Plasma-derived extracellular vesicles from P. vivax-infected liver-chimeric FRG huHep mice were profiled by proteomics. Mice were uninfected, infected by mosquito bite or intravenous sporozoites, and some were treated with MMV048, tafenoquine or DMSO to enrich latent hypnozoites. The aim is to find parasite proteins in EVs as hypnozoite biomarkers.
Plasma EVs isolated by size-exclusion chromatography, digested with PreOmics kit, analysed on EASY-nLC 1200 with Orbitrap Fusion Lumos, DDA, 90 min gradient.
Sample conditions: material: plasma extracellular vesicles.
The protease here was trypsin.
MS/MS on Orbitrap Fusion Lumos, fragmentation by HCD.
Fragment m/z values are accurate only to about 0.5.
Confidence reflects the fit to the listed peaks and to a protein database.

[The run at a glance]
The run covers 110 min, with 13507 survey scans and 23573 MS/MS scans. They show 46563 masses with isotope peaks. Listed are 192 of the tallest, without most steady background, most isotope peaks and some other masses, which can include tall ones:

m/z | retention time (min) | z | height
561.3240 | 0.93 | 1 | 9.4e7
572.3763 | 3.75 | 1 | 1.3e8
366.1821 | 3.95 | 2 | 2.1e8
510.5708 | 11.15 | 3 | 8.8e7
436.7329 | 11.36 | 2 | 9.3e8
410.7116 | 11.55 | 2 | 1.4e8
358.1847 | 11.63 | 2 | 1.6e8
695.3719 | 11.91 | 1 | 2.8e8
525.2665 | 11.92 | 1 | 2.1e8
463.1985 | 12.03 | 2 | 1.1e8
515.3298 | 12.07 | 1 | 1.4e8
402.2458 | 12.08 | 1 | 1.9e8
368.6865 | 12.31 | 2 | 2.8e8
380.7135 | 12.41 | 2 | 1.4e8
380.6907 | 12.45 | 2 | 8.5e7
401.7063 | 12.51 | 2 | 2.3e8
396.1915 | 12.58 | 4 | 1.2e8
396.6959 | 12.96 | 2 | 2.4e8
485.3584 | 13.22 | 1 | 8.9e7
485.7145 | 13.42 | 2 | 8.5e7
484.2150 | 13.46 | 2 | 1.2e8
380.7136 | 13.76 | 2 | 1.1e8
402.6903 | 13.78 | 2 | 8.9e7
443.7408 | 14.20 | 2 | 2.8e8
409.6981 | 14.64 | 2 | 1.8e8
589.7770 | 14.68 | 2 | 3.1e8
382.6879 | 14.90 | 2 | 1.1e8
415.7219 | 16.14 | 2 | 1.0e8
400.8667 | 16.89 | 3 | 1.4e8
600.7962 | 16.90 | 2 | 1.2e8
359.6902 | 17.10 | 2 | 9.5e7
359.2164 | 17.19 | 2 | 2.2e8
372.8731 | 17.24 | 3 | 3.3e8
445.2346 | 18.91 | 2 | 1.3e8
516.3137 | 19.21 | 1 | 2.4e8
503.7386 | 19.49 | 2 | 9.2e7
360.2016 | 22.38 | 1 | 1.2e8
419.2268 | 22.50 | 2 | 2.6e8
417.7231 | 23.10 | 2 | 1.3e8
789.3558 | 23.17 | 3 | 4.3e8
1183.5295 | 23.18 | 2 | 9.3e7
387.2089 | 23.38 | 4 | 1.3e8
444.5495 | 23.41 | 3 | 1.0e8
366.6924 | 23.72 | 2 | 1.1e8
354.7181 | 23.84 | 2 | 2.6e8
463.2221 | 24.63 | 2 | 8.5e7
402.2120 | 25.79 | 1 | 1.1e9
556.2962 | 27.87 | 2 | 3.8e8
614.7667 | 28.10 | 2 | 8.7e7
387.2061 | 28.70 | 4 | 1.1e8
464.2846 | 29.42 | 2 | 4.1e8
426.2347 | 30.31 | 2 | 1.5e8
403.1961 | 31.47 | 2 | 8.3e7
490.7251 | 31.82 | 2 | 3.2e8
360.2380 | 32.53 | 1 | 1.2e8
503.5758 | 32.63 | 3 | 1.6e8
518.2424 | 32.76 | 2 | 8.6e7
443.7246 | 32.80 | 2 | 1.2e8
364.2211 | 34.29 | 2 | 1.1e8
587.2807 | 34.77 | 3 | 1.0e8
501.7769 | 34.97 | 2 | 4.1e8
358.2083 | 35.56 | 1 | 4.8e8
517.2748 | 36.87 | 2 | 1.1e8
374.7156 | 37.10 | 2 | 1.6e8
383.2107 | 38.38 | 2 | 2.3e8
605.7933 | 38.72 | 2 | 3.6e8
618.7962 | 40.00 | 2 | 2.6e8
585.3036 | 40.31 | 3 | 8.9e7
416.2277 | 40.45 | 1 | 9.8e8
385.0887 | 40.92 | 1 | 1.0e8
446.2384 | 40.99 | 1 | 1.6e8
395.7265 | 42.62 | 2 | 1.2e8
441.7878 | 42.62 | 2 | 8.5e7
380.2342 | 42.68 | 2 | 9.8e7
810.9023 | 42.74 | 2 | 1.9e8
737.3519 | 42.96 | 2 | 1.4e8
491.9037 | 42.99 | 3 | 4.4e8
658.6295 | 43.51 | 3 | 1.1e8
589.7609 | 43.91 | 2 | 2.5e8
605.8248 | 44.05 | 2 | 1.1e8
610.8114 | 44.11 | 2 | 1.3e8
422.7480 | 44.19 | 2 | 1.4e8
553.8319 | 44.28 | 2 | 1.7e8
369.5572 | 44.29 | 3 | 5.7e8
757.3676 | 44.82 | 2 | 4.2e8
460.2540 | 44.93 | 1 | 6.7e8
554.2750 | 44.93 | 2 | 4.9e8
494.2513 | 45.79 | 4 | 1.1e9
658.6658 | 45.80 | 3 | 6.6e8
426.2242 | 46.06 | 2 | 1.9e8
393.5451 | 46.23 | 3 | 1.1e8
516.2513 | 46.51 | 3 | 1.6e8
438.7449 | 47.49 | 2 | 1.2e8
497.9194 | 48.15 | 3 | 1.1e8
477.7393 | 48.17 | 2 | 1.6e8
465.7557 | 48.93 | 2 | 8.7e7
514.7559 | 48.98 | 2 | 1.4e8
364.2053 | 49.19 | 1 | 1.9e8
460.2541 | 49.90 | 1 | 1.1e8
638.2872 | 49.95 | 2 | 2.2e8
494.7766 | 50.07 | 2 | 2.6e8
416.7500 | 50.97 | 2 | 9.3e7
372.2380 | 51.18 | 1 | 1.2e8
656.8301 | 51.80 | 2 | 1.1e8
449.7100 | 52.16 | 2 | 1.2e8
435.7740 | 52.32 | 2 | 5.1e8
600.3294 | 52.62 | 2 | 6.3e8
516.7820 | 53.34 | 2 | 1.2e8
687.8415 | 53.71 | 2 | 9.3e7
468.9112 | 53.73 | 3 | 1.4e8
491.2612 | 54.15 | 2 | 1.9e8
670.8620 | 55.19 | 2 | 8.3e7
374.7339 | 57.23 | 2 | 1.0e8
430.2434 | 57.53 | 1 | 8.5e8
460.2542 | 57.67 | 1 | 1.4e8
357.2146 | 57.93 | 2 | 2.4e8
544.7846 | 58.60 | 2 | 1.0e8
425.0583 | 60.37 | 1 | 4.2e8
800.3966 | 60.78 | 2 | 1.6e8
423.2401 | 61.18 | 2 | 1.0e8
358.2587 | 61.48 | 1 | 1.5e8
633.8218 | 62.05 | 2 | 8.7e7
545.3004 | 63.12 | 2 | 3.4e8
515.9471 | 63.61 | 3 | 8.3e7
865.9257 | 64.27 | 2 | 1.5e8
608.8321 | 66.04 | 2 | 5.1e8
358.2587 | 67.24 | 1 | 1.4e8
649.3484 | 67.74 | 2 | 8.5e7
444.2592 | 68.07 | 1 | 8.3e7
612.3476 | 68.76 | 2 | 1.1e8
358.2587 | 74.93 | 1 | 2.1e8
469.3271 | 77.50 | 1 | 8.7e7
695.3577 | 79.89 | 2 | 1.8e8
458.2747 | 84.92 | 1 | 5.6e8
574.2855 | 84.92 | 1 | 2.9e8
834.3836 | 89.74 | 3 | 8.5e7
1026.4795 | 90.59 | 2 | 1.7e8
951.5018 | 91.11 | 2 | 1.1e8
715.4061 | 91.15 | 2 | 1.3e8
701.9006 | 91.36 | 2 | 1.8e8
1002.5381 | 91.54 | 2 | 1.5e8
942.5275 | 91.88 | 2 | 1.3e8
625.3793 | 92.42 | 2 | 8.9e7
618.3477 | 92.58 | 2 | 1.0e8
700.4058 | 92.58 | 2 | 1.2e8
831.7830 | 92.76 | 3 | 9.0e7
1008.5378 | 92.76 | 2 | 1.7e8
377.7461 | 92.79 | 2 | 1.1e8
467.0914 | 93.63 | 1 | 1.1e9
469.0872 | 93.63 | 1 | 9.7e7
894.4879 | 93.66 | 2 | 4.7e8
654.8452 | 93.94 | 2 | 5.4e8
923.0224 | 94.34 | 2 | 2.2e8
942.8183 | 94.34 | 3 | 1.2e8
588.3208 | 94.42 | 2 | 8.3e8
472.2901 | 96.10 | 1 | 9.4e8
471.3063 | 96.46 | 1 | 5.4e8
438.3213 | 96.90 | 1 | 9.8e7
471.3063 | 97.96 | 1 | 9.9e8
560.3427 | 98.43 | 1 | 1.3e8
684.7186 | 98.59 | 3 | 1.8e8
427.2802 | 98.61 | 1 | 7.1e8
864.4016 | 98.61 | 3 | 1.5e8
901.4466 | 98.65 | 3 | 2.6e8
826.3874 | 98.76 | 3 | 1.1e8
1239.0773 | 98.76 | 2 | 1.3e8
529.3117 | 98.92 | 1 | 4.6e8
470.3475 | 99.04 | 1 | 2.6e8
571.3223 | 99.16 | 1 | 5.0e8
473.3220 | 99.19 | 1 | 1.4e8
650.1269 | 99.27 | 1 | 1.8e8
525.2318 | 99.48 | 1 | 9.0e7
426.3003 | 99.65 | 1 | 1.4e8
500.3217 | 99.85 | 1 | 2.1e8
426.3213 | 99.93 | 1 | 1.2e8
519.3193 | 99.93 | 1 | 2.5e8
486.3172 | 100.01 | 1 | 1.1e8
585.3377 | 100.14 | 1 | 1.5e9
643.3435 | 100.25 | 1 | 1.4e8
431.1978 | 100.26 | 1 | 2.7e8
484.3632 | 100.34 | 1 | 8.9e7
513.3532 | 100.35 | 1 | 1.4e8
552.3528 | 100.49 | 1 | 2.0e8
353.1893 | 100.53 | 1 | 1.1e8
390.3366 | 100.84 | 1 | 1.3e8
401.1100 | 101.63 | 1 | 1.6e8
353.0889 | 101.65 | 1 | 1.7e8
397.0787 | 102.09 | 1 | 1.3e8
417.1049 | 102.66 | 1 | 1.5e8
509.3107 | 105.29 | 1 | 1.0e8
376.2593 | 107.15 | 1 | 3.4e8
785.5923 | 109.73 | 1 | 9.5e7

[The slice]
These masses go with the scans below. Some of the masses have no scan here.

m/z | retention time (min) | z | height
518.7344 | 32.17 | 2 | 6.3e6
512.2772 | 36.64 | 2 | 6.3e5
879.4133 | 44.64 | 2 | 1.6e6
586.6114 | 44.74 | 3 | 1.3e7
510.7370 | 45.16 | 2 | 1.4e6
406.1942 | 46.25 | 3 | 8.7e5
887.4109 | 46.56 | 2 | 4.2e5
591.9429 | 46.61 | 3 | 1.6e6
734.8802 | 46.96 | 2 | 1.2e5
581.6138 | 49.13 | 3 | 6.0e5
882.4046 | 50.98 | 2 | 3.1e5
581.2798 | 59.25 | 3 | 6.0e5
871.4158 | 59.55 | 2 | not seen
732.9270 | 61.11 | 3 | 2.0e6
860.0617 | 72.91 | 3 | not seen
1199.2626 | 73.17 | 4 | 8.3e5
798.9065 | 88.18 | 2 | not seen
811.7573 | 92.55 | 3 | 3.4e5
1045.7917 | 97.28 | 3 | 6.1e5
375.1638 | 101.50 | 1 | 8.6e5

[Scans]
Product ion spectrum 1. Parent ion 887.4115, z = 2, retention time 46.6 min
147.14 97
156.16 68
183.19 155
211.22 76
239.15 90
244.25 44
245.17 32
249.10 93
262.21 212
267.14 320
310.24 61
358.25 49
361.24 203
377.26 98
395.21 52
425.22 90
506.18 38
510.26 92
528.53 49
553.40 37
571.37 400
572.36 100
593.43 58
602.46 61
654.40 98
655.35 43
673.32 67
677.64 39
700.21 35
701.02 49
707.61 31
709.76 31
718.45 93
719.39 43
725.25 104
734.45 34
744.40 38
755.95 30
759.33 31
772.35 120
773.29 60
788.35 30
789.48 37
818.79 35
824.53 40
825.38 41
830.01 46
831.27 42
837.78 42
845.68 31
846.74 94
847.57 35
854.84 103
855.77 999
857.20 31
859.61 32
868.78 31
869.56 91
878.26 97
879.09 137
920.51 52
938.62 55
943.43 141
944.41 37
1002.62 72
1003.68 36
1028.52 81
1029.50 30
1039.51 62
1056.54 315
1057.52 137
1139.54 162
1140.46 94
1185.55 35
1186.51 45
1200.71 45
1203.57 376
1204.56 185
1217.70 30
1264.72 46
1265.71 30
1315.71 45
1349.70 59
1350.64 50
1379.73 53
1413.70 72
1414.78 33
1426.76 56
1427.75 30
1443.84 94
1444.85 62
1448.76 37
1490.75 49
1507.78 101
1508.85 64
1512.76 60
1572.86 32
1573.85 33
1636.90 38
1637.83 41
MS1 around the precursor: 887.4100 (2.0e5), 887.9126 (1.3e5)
Peptide matches:
1) HEQDM[Dioxidation]VNGIM[Oxidation]PIVDK, probability 0.90
Identified fragments:
y1	147.14
y2	262.21
y3	361.24
y5	571.37
y6	718.45
y9	1002.62
y11	1264.72
y12	1379.73
y13	1507.78
y14	1636.90
b2	267.14
b3	395.21
b4	510.26
b5	673.32
b6	772.35
b8	943.43
b9	1056.54
b10	1203.57
b12	1413.70
b13	1512.76
y2-H2O	244.25
y5-H2O	553.40
y13-NH3	1490.75
b2-H2O	249.10
b3-H2O	377.26
b9-NH3	1039.51
b10-H2O	1185.55
b10-NH3	1186.51
a2	239.15
a6	744.40
a9	1028.52
prec-H2O++	878.26
y5 isotope	572.36
y6 isotope	719.39
b6 isotope	773.29
b8 isotope	944.41
y9 isotope	1003.68
b9 isotope	1057.52
b10 isotope	1204.56
y11 isotope	1265.71
b12 isotope	1414.78
y13 isotope	1508.85
y14 isotope	1637.83

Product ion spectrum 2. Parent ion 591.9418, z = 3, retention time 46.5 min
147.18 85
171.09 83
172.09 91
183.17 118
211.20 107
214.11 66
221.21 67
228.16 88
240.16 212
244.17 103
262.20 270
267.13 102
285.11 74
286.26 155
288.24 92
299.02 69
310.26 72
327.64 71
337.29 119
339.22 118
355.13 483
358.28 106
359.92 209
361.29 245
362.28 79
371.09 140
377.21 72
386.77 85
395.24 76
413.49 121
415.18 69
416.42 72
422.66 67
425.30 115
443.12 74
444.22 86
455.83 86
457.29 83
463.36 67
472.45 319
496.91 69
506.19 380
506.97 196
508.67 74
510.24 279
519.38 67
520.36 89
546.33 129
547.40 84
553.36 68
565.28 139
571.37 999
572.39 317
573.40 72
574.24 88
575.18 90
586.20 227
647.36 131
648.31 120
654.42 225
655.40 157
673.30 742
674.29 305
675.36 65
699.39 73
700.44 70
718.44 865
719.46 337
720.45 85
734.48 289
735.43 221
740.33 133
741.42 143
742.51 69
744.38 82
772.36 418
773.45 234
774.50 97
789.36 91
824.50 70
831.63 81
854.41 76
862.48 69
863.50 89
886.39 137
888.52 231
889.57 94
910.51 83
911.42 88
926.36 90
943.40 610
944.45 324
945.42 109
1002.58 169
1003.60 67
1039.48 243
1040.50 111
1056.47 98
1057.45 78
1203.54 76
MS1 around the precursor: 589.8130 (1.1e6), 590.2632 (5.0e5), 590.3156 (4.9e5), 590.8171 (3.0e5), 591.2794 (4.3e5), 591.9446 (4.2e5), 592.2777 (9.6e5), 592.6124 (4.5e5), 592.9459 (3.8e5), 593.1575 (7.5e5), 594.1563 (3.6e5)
The same neutral mass as scan 1, at another charge and at about the same time. Recurring here: that scan's b9, b10, y1, y2, y3, y5, y6 and y9.
Peptide matches:
1) HEQDM[Dioxidation]VNGIM[Oxidation]PIVDK, probability 0.90
Identified fragments:
y1	147.18
y2	262.20
y3	361.29
y5	571.37
y5++	286.26
y6	718.44
y6++	359.92
y7	831.63
y7++	416.42
y8	888.52
y9	1002.58
b2	267.13
b3	395.24
b4	510.24
b5	673.30
b5++	337.29
b6	772.36
b6++	386.77
b7	886.39
b8	943.40
b8++	472.45
b9	1056.47
b10	1203.54
y2-H2O	244.17
y4-NH3	457.29
y5-H2O	553.36
b3-H2O	377.21
b8-H2O++	463.36
a6	744.38
prec-H2O+++	586.20
y3 isotope	362.28
y5 isotope	572.39
b5 isotope	674.29
y6 isotope	719.46
b6 isotope	773.45
y8 isotope	889.57
b8 isotope	944.45
y9 isotope	1003.60
b9 isotope	1057.45

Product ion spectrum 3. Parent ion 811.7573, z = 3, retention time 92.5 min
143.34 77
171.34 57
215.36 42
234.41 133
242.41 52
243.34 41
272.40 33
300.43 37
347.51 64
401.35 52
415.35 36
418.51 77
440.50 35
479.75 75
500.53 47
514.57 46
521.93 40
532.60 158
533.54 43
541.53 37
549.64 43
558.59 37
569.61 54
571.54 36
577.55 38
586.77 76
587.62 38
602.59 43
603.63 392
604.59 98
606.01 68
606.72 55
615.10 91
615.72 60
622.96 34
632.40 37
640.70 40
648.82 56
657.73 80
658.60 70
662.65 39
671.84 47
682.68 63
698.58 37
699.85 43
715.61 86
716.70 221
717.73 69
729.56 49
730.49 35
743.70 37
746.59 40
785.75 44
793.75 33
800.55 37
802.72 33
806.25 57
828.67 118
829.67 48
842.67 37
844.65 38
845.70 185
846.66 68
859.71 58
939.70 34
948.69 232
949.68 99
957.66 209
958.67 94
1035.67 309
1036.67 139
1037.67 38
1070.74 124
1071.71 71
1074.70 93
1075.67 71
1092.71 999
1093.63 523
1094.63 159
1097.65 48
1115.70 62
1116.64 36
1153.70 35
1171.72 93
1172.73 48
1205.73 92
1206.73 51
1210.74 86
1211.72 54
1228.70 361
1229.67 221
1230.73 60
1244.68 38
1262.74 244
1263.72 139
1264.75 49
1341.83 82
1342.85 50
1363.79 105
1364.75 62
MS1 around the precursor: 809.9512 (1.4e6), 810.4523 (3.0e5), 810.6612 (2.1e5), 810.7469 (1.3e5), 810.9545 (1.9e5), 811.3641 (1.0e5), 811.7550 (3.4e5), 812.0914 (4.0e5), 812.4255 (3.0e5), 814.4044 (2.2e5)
Peptide matches:
1) IKEEGTGIELTGIGSCEIANALSK, probability 0.90
Identified fragments:
y2	234.41
y3	347.51
y4	418.51
y5	532.60
y7	716.70
y8	845.70
y9	948.69
y10	1035.67
y11	1092.71
y12	1205.73
y13	1262.74
y14	1363.79
y14++	682.68
b2	242.41
b4	500.53
b7	715.61
b8	828.67
b9	957.66
b10	1070.74
b11	1171.72
b12	1228.70
b12++	615.10
b13	1341.83
b15++	743.70
b17++	859.71
y11-H2O	1074.70
b12-H2O	1210.74
y6 or y12++	603.63
y5 isotope	533.54
y7 isotope	717.73
b8 isotope	829.67
y8 isotope	846.66
y9 isotope	949.68
b9 isotope	958.67
y10 isotope	1036.67
b10 isotope	1071.71
y11 isotope	1093.63
b11 isotope	1172.73
y12 isotope	1206.73
b12-H2O isotope	1211.72
b12 isotope	1229.67
y13 isotope	1263.72
b13 isotope	1342.85
y14 isotope	1364.75

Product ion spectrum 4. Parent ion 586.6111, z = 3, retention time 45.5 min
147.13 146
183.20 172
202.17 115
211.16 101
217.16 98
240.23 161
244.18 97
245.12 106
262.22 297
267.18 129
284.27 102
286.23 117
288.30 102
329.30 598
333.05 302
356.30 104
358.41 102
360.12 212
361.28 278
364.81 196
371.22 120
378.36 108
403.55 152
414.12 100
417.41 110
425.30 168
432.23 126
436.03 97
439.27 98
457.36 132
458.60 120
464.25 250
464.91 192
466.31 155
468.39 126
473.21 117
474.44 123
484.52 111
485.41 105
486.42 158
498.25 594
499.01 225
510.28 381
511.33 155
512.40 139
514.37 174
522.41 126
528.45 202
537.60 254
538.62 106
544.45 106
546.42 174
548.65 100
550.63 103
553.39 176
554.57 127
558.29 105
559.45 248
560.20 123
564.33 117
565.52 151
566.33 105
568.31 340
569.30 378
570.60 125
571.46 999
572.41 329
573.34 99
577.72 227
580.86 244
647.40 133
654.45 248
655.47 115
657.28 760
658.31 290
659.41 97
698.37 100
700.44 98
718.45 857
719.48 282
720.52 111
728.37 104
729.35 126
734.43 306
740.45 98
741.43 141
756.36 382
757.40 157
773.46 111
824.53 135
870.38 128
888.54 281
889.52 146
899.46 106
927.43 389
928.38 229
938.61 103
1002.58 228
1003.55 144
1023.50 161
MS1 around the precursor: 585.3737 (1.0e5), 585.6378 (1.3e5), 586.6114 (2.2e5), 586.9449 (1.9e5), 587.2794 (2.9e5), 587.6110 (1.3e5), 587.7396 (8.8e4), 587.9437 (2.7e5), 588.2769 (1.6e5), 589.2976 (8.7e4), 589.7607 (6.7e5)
Against scan 2, the neutral mass is about 15.99 Da lighter. The peaks in common include scan 2's b4, y1, y2, y3, y5, y6, y8 and y9. Moved by the same mass, divided by the ion's charge: that scan's b5 to 657.28, b5++ to 329.30, b6 to 756.36, b7 to 870.38, b8 to 927.43.
Peptide matches:
1) HEQDM[Oxidation]VNGIM[Oxidation]PIVDK, probability 0.99
Identified fragments:
y1	147.13
y2	262.22
y3	361.28
y4	474.44
y5	571.46
y6	718.45
y8	888.54
y9	1002.58
b2	267.18
b4	510.28
b5	657.28
b5++	329.30
b6	756.36
b7	870.38
b8	927.43
b8++	464.25
y2-H2O	244.18
y4-NH3	457.36
y5-H2O	553.39
y6-H2O	700.44
b7++ or y8-H2O++	436.03
b4 isotope	511.33
y5 isotope	572.41
b5 isotope	658.31
y6 isotope	719.48
b6 isotope	757.40
y8 isotope	889.52
b8 isotope	928.38
y9 isotope	1003.55

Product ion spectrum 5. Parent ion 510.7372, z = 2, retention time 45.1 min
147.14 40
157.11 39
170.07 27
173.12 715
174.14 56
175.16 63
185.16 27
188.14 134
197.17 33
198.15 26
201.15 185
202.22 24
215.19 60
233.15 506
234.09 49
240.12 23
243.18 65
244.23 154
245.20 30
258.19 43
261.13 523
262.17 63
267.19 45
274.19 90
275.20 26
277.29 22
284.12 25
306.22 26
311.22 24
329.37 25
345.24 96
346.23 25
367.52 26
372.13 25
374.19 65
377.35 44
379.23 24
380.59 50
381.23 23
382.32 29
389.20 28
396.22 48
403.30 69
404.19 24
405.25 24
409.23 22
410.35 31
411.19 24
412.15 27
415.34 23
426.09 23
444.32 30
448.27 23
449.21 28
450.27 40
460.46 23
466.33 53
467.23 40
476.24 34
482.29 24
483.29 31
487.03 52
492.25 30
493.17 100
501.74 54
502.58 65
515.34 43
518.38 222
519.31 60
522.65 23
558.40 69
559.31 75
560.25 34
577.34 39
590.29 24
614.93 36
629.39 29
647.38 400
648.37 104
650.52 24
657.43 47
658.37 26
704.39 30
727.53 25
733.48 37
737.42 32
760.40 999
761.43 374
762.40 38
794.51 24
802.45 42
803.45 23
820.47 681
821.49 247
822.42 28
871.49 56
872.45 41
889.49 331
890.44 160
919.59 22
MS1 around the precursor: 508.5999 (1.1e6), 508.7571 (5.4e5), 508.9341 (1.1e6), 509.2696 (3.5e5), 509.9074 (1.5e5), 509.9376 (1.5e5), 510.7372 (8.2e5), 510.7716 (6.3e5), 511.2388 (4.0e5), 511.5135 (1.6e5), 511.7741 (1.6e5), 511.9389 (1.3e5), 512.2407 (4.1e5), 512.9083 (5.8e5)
Peptide matches:
1) MELEDEVR, probability 0.99
Identified fragments:
y1	175.16
y2	274.19
y3	403.30
y4	518.38
y5	647.38
y6	760.40
y7	889.49
b2	261.13
b3	374.19
y1-H2O	157.11
y7-H2O	871.49
b2-H2O	243.18
a2	233.15
y3 isotope	404.19
y4 isotope	519.31
y5 isotope	648.37
y6 isotope	761.43
y7 isotope	890.44

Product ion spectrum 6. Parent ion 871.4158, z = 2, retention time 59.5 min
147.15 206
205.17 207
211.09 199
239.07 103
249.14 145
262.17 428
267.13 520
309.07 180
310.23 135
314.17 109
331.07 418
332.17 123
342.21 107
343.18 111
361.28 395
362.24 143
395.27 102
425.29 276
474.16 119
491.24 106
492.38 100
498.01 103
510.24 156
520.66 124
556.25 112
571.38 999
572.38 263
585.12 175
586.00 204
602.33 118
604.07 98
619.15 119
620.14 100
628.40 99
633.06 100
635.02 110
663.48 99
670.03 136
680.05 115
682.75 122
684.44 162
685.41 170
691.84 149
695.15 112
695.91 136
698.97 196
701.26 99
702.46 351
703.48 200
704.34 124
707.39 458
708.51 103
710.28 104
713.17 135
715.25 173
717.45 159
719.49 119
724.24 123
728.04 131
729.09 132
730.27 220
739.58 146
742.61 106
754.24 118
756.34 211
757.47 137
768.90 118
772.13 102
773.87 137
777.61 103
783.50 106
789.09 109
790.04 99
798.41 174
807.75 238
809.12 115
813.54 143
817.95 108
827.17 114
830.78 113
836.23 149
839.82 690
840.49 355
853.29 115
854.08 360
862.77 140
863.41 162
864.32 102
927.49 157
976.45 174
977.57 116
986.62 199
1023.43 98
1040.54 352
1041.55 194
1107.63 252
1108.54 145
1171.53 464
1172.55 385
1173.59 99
Against scan 4, the neutral mass is about 15.99 Da lighter. Shared peaks include scan 4's b2, b4, b6, b8, y1, y2, y3 and y5. Shifted by that mass: scan 4's y6 to 702.46, y9 to 986.62.
Peptide matches:
1) HEQDM[Oxidation]VNGIMPIVDK, probability 0.99
Identified fragments:
y1	147.15
y2	262.17
y3	361.28
y5	571.38
y6	702.46
y9	986.62
b2	267.13
b3	395.27
b4	510.24
b6	756.34
b8	927.49
b9	1040.54
b10	1171.53
y6-H2O	684.44
y6-NH3	685.41
b2-H2O	249.14
b9-NH3	1023.43
a2	239.07
y5 isotope	572.38
y6 isotope	703.48
b9 isotope	1041.55
b10 isotope	1172.55

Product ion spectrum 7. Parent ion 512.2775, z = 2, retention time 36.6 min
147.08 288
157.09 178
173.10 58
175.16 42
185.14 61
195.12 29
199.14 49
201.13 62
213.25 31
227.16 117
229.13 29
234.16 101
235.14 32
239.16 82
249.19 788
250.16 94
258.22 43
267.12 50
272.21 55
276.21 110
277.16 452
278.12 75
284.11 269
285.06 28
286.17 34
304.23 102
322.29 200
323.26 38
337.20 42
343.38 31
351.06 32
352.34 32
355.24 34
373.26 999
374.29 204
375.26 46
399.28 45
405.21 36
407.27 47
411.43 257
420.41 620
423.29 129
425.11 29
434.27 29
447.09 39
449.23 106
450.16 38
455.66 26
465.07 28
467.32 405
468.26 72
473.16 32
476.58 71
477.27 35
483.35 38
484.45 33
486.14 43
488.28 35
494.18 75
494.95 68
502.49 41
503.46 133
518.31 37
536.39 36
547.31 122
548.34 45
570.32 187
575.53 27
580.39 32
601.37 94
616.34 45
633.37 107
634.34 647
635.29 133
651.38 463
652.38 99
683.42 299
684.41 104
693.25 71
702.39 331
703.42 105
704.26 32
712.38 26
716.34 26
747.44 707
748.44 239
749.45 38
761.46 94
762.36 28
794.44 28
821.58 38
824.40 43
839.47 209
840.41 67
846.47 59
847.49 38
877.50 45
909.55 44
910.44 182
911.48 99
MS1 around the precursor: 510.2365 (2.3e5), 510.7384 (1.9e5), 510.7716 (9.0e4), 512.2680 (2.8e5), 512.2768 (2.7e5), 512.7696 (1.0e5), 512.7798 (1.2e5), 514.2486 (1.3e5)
Peptide matches:
1) AIHTLDPEK, probability 0.99
Identified fragments:
y1	147.08
y2	276.21
y3	373.26
y4	488.28
y5	601.37
y6	702.39
y7	839.47
y7++	420.41
b2	185.14
b3	322.29
b4	423.29
b5	536.39
b6	651.38
b7	748.44
b8	877.50
y2-H2O	258.22
y3-H2O	355.24
y7-H2O++	411.43
b3-H2O	304.23
b4-H2O	405.21
b5-H2O	518.31
b6-H2O	633.37
a2	157.09
prec-H2O++	503.46
y3 isotope	374.29
b6 isotope	652.38
y6 isotope	703.42
b7 isotope	749.45
y7 isotope	840.41

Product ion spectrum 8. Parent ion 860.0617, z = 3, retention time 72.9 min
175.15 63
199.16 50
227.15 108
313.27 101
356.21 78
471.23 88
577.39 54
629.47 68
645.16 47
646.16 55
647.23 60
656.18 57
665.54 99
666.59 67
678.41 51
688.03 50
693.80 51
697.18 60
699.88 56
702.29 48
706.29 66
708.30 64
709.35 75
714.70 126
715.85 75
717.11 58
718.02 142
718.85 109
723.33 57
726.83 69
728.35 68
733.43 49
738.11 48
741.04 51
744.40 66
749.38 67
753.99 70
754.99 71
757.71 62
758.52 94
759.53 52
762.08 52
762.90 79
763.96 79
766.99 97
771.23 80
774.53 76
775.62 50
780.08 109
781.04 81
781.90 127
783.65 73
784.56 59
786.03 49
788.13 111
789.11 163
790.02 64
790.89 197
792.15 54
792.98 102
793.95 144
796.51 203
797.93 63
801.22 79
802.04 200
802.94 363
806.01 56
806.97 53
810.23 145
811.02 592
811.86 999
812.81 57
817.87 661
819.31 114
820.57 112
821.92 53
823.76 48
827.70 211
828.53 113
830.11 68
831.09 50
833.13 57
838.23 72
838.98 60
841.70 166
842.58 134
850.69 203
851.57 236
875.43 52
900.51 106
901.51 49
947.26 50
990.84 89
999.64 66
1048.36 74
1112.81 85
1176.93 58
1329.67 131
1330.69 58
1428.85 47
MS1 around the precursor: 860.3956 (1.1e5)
Peptide matches:
1) GAPEEDSAM[Oxidation]VFVSNEVGEHSITTR, probability 0.90
Identified fragments:
y1	175.15
y5	577.39
y8	900.51
y9	999.64
y12	1329.67
y12++	665.54
y13	1428.85
y18++	990.84
y20++	1112.81
y22+++	817.87
y13++ or y6	714.70
y8 isotope	901.51
y12 isotope	1330.69

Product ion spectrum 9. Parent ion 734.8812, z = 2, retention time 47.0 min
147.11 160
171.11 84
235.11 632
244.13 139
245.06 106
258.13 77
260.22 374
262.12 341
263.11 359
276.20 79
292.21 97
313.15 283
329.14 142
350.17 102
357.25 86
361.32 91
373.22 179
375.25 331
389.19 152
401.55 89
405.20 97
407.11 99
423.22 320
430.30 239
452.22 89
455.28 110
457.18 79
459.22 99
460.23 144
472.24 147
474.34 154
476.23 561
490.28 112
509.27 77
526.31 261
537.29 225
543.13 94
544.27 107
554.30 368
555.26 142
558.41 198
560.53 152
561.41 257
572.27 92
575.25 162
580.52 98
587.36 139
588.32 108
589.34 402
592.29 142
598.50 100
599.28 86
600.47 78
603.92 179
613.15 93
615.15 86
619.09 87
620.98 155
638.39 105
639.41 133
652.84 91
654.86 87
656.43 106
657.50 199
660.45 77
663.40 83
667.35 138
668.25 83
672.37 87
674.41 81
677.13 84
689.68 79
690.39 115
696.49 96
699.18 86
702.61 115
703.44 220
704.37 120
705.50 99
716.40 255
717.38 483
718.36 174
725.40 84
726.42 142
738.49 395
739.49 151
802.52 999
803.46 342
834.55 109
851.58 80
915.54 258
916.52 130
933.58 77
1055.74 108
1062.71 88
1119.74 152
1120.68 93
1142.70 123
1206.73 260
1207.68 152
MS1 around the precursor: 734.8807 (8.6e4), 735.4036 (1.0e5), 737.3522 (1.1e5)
Peptide matches:
1) M[Dioxidation]VSGFIPM[Oxidation]KPSVK, probability 0.80
Identified fragments:
y1	147.11
y4	430.30
y5	558.41
y7	802.52
y8	915.54
y9	1062.71
y10	1119.74
y11	1206.73
b2	263.11
b3	350.17
b4	407.11
b5	554.30
b6	667.35
b4-H2O	389.19
a2	235.11
a5	526.31
b5 isotope	555.26
y7 isotope	803.46
y8 isotope	916.52
y10 isotope	1120.68
y11 isotope	1207.68

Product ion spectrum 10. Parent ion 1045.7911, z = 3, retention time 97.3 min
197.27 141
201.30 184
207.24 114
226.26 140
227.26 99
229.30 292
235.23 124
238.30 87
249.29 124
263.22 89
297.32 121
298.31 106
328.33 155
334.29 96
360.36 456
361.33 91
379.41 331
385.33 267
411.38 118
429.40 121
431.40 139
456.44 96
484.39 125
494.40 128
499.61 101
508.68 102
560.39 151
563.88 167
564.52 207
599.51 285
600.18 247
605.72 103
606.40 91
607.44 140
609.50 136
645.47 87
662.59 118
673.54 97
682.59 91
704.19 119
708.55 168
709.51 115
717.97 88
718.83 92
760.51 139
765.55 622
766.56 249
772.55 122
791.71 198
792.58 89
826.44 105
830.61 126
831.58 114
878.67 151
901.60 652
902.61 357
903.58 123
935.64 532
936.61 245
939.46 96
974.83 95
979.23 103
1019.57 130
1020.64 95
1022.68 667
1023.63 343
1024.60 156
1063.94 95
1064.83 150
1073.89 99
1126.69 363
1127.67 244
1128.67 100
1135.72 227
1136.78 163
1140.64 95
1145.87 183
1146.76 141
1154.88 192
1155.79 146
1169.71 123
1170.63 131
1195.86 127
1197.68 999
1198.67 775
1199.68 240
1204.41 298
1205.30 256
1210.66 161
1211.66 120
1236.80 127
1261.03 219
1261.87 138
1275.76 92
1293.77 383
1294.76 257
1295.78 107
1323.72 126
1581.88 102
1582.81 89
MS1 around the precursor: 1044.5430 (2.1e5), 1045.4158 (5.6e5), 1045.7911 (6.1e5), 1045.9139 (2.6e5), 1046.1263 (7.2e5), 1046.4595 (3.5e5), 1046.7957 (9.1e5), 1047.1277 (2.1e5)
Peptide matches:
1) EVVTSEDGSDC[+45.9877]PEAM[+15.9949]DLGTLSGIGTLDGFR as its M+2 isotope, probability 0.80
2) EVVTSEDGSDC[+45.9877]P[+15.9949]EAMDLGTLSGIGTLDGFR as its M+2 isotope, probability 0.10
Too few site-determining ions to place the modification firmly.
Identified fragments (top candidate):
y3	379.41
y4	494.40
y5	607.44
y6	708.55
y7	765.55
y8	878.67
y9	935.64
y10	1022.68
y11	1135.72
y12	1236.80
y13	1293.77
y14++	704.19
b2	229.30
b3	328.33
b4	429.40
b6	645.47
b7	760.51
b10	1019.57
y13-H2O	1275.76
b4-H2O	411.38
a2	201.30
y7 isotope	766.56
y9 isotope	936.61
b10 isotope	1020.64
y10 isotope	1023.63
y11 isotope	1136.78
y13 isotope	1294.76

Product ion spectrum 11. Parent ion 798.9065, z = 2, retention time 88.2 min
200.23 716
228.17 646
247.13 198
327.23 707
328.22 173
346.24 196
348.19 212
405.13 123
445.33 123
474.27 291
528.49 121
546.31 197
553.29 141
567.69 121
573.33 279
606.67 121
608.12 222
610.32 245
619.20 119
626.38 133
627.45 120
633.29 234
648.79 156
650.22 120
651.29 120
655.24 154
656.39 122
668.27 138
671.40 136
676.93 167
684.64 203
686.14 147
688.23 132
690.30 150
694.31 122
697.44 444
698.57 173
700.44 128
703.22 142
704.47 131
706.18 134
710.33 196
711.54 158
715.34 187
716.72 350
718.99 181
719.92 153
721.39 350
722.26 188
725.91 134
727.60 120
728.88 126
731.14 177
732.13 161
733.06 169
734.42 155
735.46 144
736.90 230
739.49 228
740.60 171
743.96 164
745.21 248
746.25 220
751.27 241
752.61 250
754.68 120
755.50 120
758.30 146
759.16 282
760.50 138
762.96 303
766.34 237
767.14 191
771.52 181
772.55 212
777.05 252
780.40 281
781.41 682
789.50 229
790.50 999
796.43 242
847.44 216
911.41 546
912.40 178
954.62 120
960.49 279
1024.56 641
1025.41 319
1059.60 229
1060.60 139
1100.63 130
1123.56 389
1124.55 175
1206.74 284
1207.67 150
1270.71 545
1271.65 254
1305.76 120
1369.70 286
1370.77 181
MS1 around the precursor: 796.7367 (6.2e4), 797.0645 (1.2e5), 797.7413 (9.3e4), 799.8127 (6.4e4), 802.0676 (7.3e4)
Peptide matches:
1) NIVFVIDVSGSM[Oxidation]SGR, probability 0.99
Identified fragments:
y5	553.29
y6	610.32
y7	697.44
y8	796.43
y9	911.41
y10	1024.56
y11	1123.56
y12	1270.71
y13	1369.70
b2	228.17
b3	327.23
b4	474.27
b5	573.33
a2	200.23
y7 isotope	698.57
y9 isotope	912.40
y10 isotope	1025.41
y11 isotope	1124.55
y12 isotope	1271.65
y13 isotope	1370.77

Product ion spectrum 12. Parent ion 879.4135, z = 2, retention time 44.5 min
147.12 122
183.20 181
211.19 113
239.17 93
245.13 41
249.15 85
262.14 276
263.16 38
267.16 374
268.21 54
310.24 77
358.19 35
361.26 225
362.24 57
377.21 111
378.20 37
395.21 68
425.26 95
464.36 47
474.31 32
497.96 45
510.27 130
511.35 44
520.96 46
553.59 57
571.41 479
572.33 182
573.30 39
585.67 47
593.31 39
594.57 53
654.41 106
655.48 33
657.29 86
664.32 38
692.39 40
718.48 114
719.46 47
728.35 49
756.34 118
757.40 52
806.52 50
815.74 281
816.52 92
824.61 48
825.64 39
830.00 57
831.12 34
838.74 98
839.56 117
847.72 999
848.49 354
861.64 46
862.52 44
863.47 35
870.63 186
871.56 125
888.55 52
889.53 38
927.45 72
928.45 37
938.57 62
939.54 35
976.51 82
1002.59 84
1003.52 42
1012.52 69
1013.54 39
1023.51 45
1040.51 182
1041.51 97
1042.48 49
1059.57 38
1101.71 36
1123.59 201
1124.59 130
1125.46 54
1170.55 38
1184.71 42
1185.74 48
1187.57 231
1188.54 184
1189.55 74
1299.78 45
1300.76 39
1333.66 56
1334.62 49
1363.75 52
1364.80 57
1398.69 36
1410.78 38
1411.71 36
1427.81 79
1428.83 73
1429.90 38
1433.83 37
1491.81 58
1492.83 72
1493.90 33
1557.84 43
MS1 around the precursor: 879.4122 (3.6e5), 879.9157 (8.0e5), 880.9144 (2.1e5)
The same neutral mass as scan 4, at another charge. Shared peaks include that scan's y1, y2, y3, y4, y5, y6, y8 and y9.
Peptide matches:
1) HEQDM[Oxidation]VNGIM[Oxidation]PIVDK, probability 0.99
Identified fragments:
y1	147.12
y2	262.14
y3	361.26
y4	474.31
y5	571.41
y6	718.48
y8	888.55
y9	1002.59
y10	1101.71
y12	1363.75
y13	1491.81
b2	267.16
b3	395.21
b4	510.27
b5	657.29
b6	756.34
b8	927.45
b9	1040.51
b10	1187.57
y2-NH3	245.13
b2-H2O	249.15
b3-H2O	377.21
b9-NH3	1023.51
b10-NH3	1170.55
a2	239.17
a6	728.35
a9	1012.52
prec-H2O++	870.63
y3 isotope	362.24
b4 isotope	511.35
y5 isotope	572.33
y6 isotope	719.46
b6 isotope	757.40
b8 isotope	928.45
y9 isotope	1003.52
b9 isotope	1041.51
b10 isotope	1188.54

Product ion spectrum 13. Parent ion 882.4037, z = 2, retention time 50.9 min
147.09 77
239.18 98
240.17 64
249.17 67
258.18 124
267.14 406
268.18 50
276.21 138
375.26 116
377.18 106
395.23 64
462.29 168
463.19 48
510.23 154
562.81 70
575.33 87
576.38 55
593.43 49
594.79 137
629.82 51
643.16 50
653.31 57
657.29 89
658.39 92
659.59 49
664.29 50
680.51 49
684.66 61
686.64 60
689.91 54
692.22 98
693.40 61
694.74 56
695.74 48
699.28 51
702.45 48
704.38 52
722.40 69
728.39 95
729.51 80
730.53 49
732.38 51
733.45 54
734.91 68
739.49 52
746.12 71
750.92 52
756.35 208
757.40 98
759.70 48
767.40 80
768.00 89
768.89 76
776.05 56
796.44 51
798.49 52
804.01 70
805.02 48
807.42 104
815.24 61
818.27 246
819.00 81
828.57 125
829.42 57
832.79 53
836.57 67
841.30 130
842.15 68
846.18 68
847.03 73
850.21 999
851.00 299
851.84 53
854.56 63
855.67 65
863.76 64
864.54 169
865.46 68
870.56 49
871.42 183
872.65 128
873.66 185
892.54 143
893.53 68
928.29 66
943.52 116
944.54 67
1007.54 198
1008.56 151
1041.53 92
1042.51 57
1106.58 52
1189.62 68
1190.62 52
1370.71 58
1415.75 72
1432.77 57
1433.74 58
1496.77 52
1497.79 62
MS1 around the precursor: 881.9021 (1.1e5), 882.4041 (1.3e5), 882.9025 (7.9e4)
Peptide matches: none found

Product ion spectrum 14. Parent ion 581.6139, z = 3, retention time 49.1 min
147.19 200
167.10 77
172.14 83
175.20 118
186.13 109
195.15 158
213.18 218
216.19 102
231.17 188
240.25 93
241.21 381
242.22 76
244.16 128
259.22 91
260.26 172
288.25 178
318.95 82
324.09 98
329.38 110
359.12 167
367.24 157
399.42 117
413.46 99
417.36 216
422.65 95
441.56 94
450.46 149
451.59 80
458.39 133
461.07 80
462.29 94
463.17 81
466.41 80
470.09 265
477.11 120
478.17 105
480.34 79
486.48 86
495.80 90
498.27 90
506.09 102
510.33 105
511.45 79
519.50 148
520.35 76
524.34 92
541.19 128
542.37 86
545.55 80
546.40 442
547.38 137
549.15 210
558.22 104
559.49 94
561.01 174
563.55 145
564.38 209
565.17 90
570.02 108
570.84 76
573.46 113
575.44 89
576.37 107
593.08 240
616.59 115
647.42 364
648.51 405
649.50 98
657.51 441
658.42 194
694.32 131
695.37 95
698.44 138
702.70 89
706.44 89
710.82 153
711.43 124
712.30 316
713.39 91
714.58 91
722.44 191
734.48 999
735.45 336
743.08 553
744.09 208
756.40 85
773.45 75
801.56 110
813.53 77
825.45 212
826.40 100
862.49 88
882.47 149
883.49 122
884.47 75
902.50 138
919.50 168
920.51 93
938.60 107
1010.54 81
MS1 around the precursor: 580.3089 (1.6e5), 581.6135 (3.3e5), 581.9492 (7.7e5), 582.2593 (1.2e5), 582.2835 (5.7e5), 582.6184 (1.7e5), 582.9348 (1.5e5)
Peptide matches:
1) EEGNEM[Oxidation]VHEVDVVIK, probability 0.99
Identified fragments:
y1	147.19
y2	260.26
y3	359.12
y4	458.39
y5	573.46
y7	801.56
y8	938.60
y8++	470.09
y9++	519.50
y10++	593.08
y11++	657.51
y12++	714.58
y13++	743.08
b2	259.22
y11-H2O++	648.51
b2-H2O	241.21
b5-H2O	541.19
a2	231.17

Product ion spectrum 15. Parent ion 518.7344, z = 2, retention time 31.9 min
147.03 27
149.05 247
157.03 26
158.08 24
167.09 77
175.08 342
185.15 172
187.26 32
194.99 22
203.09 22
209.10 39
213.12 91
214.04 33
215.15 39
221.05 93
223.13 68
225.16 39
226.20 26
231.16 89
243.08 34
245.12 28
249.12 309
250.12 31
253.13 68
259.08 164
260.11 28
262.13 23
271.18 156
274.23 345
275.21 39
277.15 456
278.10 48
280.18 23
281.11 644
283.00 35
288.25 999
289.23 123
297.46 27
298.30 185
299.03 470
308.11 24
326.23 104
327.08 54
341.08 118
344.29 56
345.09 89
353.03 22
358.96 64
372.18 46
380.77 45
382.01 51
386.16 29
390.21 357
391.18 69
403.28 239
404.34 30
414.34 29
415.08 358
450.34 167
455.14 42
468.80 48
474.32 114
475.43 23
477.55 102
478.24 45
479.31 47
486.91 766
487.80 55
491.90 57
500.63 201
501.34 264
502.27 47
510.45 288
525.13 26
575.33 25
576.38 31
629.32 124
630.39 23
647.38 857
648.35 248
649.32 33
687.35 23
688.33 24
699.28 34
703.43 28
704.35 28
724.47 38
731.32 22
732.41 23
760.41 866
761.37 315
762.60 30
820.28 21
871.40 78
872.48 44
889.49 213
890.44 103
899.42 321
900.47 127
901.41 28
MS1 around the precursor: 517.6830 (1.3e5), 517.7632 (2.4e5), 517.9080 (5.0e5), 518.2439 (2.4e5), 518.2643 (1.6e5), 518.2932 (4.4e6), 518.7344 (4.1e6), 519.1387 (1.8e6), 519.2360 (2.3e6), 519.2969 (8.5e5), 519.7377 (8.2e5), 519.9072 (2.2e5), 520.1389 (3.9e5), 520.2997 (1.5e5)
Compared with scan 5, the neutral mass is about 15.99 Da heavier. Shared peaks include that scan's y1, y2, y3, y5, y6 and y7. Moved by the same mass: that scan's b2 to 277.15, b3 to 390.21.
Peptide matches:
1) M[Oxidation]ELEDEVR, probability 0.99
Identified fragments:
y1	175.08
y2	274.23
y3	403.28
y5	647.38
y6	760.41
y7	889.49
b2	277.15
b3	390.21
y5-H2O	629.32
b2-H2O	259.08
b3-H2O	372.18
a2	249.12
b4-H2O or y4-NH3	501.34
b3 isotope	391.18
y3 isotope	404.34
y5 isotope	648.35
y6 isotope	761.37
y7 isotope	890.44

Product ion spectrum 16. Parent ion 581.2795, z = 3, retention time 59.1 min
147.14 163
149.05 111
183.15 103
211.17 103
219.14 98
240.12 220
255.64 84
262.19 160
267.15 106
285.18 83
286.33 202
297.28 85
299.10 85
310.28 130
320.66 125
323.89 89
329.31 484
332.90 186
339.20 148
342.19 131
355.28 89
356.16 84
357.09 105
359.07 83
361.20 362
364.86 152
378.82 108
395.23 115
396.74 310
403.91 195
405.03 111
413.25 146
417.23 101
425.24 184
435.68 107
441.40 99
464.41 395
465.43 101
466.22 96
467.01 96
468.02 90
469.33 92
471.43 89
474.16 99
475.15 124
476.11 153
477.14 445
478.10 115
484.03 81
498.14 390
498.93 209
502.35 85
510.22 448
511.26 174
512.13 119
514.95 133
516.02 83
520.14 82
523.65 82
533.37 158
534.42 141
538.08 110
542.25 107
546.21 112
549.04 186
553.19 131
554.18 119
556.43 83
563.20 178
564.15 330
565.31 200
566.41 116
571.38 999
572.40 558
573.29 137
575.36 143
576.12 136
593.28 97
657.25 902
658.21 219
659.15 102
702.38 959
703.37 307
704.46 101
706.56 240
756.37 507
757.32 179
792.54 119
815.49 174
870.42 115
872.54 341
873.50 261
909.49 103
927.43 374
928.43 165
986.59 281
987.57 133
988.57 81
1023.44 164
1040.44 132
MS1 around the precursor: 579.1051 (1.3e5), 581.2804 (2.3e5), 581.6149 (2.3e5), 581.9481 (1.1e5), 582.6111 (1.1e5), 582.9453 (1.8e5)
Same neutral mass as scan 6, at another charge and at about the same time. Recurring here: scan 6's b8, b9, y1, y2, y3, y5, y6 and y9.
Peptide matches:
1) HEQDM[Oxidation]VNGIMPIVDK, probability 0.99
Identified fragments:
y1	147.14
y2	262.19
y3	361.20
y5	571.38
y6	702.38
y7	815.49
y8	872.54
y9	986.59
b2	267.15
b3	395.23
b4	510.22
b4++	255.64
b5	657.25
b5++	329.31
b6	756.37
b6++	378.82
b7	870.42
b7++	435.68
b8	927.43
b8++	464.41
b9	1040.44
b4 isotope	511.26
b5 isotope	658.21
y6 isotope	703.37
b6 isotope	757.32
b8 isotope	928.43
y9 isotope	987.57

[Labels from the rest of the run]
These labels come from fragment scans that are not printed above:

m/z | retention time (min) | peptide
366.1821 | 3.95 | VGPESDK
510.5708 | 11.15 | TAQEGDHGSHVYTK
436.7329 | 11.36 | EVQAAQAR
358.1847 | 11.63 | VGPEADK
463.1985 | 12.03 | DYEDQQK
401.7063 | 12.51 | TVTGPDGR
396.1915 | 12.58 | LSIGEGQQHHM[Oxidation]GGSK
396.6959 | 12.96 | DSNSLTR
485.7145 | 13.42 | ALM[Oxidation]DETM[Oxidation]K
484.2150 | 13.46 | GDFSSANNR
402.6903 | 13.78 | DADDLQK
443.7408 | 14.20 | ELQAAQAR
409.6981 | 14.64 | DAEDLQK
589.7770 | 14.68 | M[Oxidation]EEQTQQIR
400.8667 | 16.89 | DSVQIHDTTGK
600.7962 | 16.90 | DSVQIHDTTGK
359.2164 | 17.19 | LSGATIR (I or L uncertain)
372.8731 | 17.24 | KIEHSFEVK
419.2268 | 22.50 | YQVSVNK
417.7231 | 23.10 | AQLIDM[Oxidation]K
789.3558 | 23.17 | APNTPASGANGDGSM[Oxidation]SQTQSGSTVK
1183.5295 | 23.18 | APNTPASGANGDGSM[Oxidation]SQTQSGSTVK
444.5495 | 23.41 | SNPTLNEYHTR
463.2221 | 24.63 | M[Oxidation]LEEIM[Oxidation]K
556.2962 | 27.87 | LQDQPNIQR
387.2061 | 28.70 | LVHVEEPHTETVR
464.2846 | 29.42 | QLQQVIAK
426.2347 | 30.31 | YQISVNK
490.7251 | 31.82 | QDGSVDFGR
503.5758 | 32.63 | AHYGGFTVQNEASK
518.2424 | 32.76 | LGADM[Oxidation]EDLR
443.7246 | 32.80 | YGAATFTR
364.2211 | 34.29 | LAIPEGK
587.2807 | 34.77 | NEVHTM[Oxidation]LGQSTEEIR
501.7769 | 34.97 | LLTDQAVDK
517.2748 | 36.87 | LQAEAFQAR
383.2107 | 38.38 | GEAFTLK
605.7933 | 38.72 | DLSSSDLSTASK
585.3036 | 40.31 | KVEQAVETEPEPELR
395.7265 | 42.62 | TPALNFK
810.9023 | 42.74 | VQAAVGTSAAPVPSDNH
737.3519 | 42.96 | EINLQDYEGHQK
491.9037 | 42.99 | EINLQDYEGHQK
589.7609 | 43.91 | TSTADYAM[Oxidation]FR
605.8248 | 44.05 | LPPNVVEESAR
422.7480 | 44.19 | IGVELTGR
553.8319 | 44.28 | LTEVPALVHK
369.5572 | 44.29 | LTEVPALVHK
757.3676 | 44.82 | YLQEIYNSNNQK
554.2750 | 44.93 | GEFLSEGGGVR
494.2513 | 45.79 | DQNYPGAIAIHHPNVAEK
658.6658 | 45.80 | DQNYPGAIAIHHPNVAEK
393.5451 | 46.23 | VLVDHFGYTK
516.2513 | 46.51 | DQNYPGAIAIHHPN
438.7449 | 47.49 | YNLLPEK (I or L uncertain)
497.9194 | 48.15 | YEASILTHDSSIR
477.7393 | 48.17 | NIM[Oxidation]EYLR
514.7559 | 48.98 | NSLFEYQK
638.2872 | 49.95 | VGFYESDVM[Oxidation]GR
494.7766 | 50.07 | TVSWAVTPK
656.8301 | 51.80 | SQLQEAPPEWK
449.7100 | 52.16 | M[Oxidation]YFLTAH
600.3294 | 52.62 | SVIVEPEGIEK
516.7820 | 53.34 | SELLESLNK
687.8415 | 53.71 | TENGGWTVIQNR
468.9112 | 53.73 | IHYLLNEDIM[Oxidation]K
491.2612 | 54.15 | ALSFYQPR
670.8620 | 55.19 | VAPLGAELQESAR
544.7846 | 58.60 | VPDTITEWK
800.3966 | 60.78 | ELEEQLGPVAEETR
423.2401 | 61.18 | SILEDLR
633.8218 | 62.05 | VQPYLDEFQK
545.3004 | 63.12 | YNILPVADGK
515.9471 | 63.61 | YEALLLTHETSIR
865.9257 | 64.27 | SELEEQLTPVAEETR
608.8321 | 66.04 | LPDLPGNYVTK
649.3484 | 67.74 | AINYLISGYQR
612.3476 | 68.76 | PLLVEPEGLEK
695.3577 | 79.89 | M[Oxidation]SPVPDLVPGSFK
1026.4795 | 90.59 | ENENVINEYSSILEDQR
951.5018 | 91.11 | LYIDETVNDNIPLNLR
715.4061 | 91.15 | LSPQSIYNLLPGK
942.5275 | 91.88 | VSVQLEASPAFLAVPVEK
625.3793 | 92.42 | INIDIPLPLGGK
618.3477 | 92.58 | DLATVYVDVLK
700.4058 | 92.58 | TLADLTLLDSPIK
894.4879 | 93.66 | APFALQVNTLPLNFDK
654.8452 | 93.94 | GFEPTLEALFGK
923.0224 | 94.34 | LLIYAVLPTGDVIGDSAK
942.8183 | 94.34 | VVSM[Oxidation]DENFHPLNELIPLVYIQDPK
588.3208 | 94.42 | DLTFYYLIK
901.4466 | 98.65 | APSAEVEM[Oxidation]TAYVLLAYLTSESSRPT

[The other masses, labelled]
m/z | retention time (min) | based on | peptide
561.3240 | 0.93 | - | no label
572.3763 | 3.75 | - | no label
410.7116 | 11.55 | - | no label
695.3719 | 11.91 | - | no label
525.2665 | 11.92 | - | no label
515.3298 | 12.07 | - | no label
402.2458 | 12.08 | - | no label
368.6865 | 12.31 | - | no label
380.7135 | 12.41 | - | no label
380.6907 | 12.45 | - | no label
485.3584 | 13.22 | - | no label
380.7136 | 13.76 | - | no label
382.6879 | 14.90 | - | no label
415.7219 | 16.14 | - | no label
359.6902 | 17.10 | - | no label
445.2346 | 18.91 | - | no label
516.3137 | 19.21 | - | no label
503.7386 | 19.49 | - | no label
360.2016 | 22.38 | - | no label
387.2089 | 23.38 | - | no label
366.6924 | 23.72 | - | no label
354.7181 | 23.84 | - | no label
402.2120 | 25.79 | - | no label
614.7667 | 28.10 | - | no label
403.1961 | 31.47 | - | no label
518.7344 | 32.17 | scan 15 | M[Oxidation]ELEDEVR
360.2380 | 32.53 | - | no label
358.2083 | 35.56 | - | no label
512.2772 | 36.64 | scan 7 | AIHTLDPEK
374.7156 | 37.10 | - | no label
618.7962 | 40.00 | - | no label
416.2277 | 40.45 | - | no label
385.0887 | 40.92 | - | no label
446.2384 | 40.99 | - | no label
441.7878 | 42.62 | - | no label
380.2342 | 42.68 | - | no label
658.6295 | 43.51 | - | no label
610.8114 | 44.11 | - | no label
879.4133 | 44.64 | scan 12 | HEQDM[Oxidation]VNGIM[Oxidation]PIVDK
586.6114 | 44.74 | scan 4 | HEQDM[Oxidation]VNGIM[Oxidation]PIVDK
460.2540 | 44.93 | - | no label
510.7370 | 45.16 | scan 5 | MELEDEVR
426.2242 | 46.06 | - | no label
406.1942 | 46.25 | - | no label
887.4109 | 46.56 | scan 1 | HEQDM[Dioxidation]VNGIM[Oxidation]PIVDK
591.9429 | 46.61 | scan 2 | HEQDM[Dioxidation]VNGIM[Oxidation]PIVDK
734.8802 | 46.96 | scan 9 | M[Dioxidation]VSGFIPM[Oxidation]KPSVK (uncertain)
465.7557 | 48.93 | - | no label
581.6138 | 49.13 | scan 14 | EEGNEM[Oxidation]VHEVDVVIK
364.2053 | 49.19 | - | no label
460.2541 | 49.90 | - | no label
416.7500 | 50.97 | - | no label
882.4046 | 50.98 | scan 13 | no label
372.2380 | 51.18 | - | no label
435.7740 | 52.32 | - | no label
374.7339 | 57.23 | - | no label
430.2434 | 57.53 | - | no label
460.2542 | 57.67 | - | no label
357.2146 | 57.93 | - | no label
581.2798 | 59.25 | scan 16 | HEQDM[Oxidation]VNGIMPIVDK
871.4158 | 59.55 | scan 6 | HEQDM[Oxidation]VNGIMPIVDK
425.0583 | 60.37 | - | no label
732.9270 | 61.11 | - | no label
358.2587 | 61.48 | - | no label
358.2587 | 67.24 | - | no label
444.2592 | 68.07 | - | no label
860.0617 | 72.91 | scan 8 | GAPEEDSAM[Oxidation]VFVSNEVGEHSITTR
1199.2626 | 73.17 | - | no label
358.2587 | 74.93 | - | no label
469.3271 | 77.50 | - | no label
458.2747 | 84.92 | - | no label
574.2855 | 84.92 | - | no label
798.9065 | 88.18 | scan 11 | NIVFVIDVSGSM[Oxidation]SGR
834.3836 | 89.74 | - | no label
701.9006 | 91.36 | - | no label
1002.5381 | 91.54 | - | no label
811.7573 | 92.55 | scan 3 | IKEEGTGIELTGIGSCEIANALSK
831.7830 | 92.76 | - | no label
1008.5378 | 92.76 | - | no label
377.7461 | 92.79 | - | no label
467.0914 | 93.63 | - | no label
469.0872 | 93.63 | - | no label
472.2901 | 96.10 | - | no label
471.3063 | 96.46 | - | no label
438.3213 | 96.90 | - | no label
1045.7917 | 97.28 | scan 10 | EVVTSEDGSDC[+45.9877]PEAM[+15.9949]DLGTLSGIGTLDGFR as its M+2 isotope (site uncertain)
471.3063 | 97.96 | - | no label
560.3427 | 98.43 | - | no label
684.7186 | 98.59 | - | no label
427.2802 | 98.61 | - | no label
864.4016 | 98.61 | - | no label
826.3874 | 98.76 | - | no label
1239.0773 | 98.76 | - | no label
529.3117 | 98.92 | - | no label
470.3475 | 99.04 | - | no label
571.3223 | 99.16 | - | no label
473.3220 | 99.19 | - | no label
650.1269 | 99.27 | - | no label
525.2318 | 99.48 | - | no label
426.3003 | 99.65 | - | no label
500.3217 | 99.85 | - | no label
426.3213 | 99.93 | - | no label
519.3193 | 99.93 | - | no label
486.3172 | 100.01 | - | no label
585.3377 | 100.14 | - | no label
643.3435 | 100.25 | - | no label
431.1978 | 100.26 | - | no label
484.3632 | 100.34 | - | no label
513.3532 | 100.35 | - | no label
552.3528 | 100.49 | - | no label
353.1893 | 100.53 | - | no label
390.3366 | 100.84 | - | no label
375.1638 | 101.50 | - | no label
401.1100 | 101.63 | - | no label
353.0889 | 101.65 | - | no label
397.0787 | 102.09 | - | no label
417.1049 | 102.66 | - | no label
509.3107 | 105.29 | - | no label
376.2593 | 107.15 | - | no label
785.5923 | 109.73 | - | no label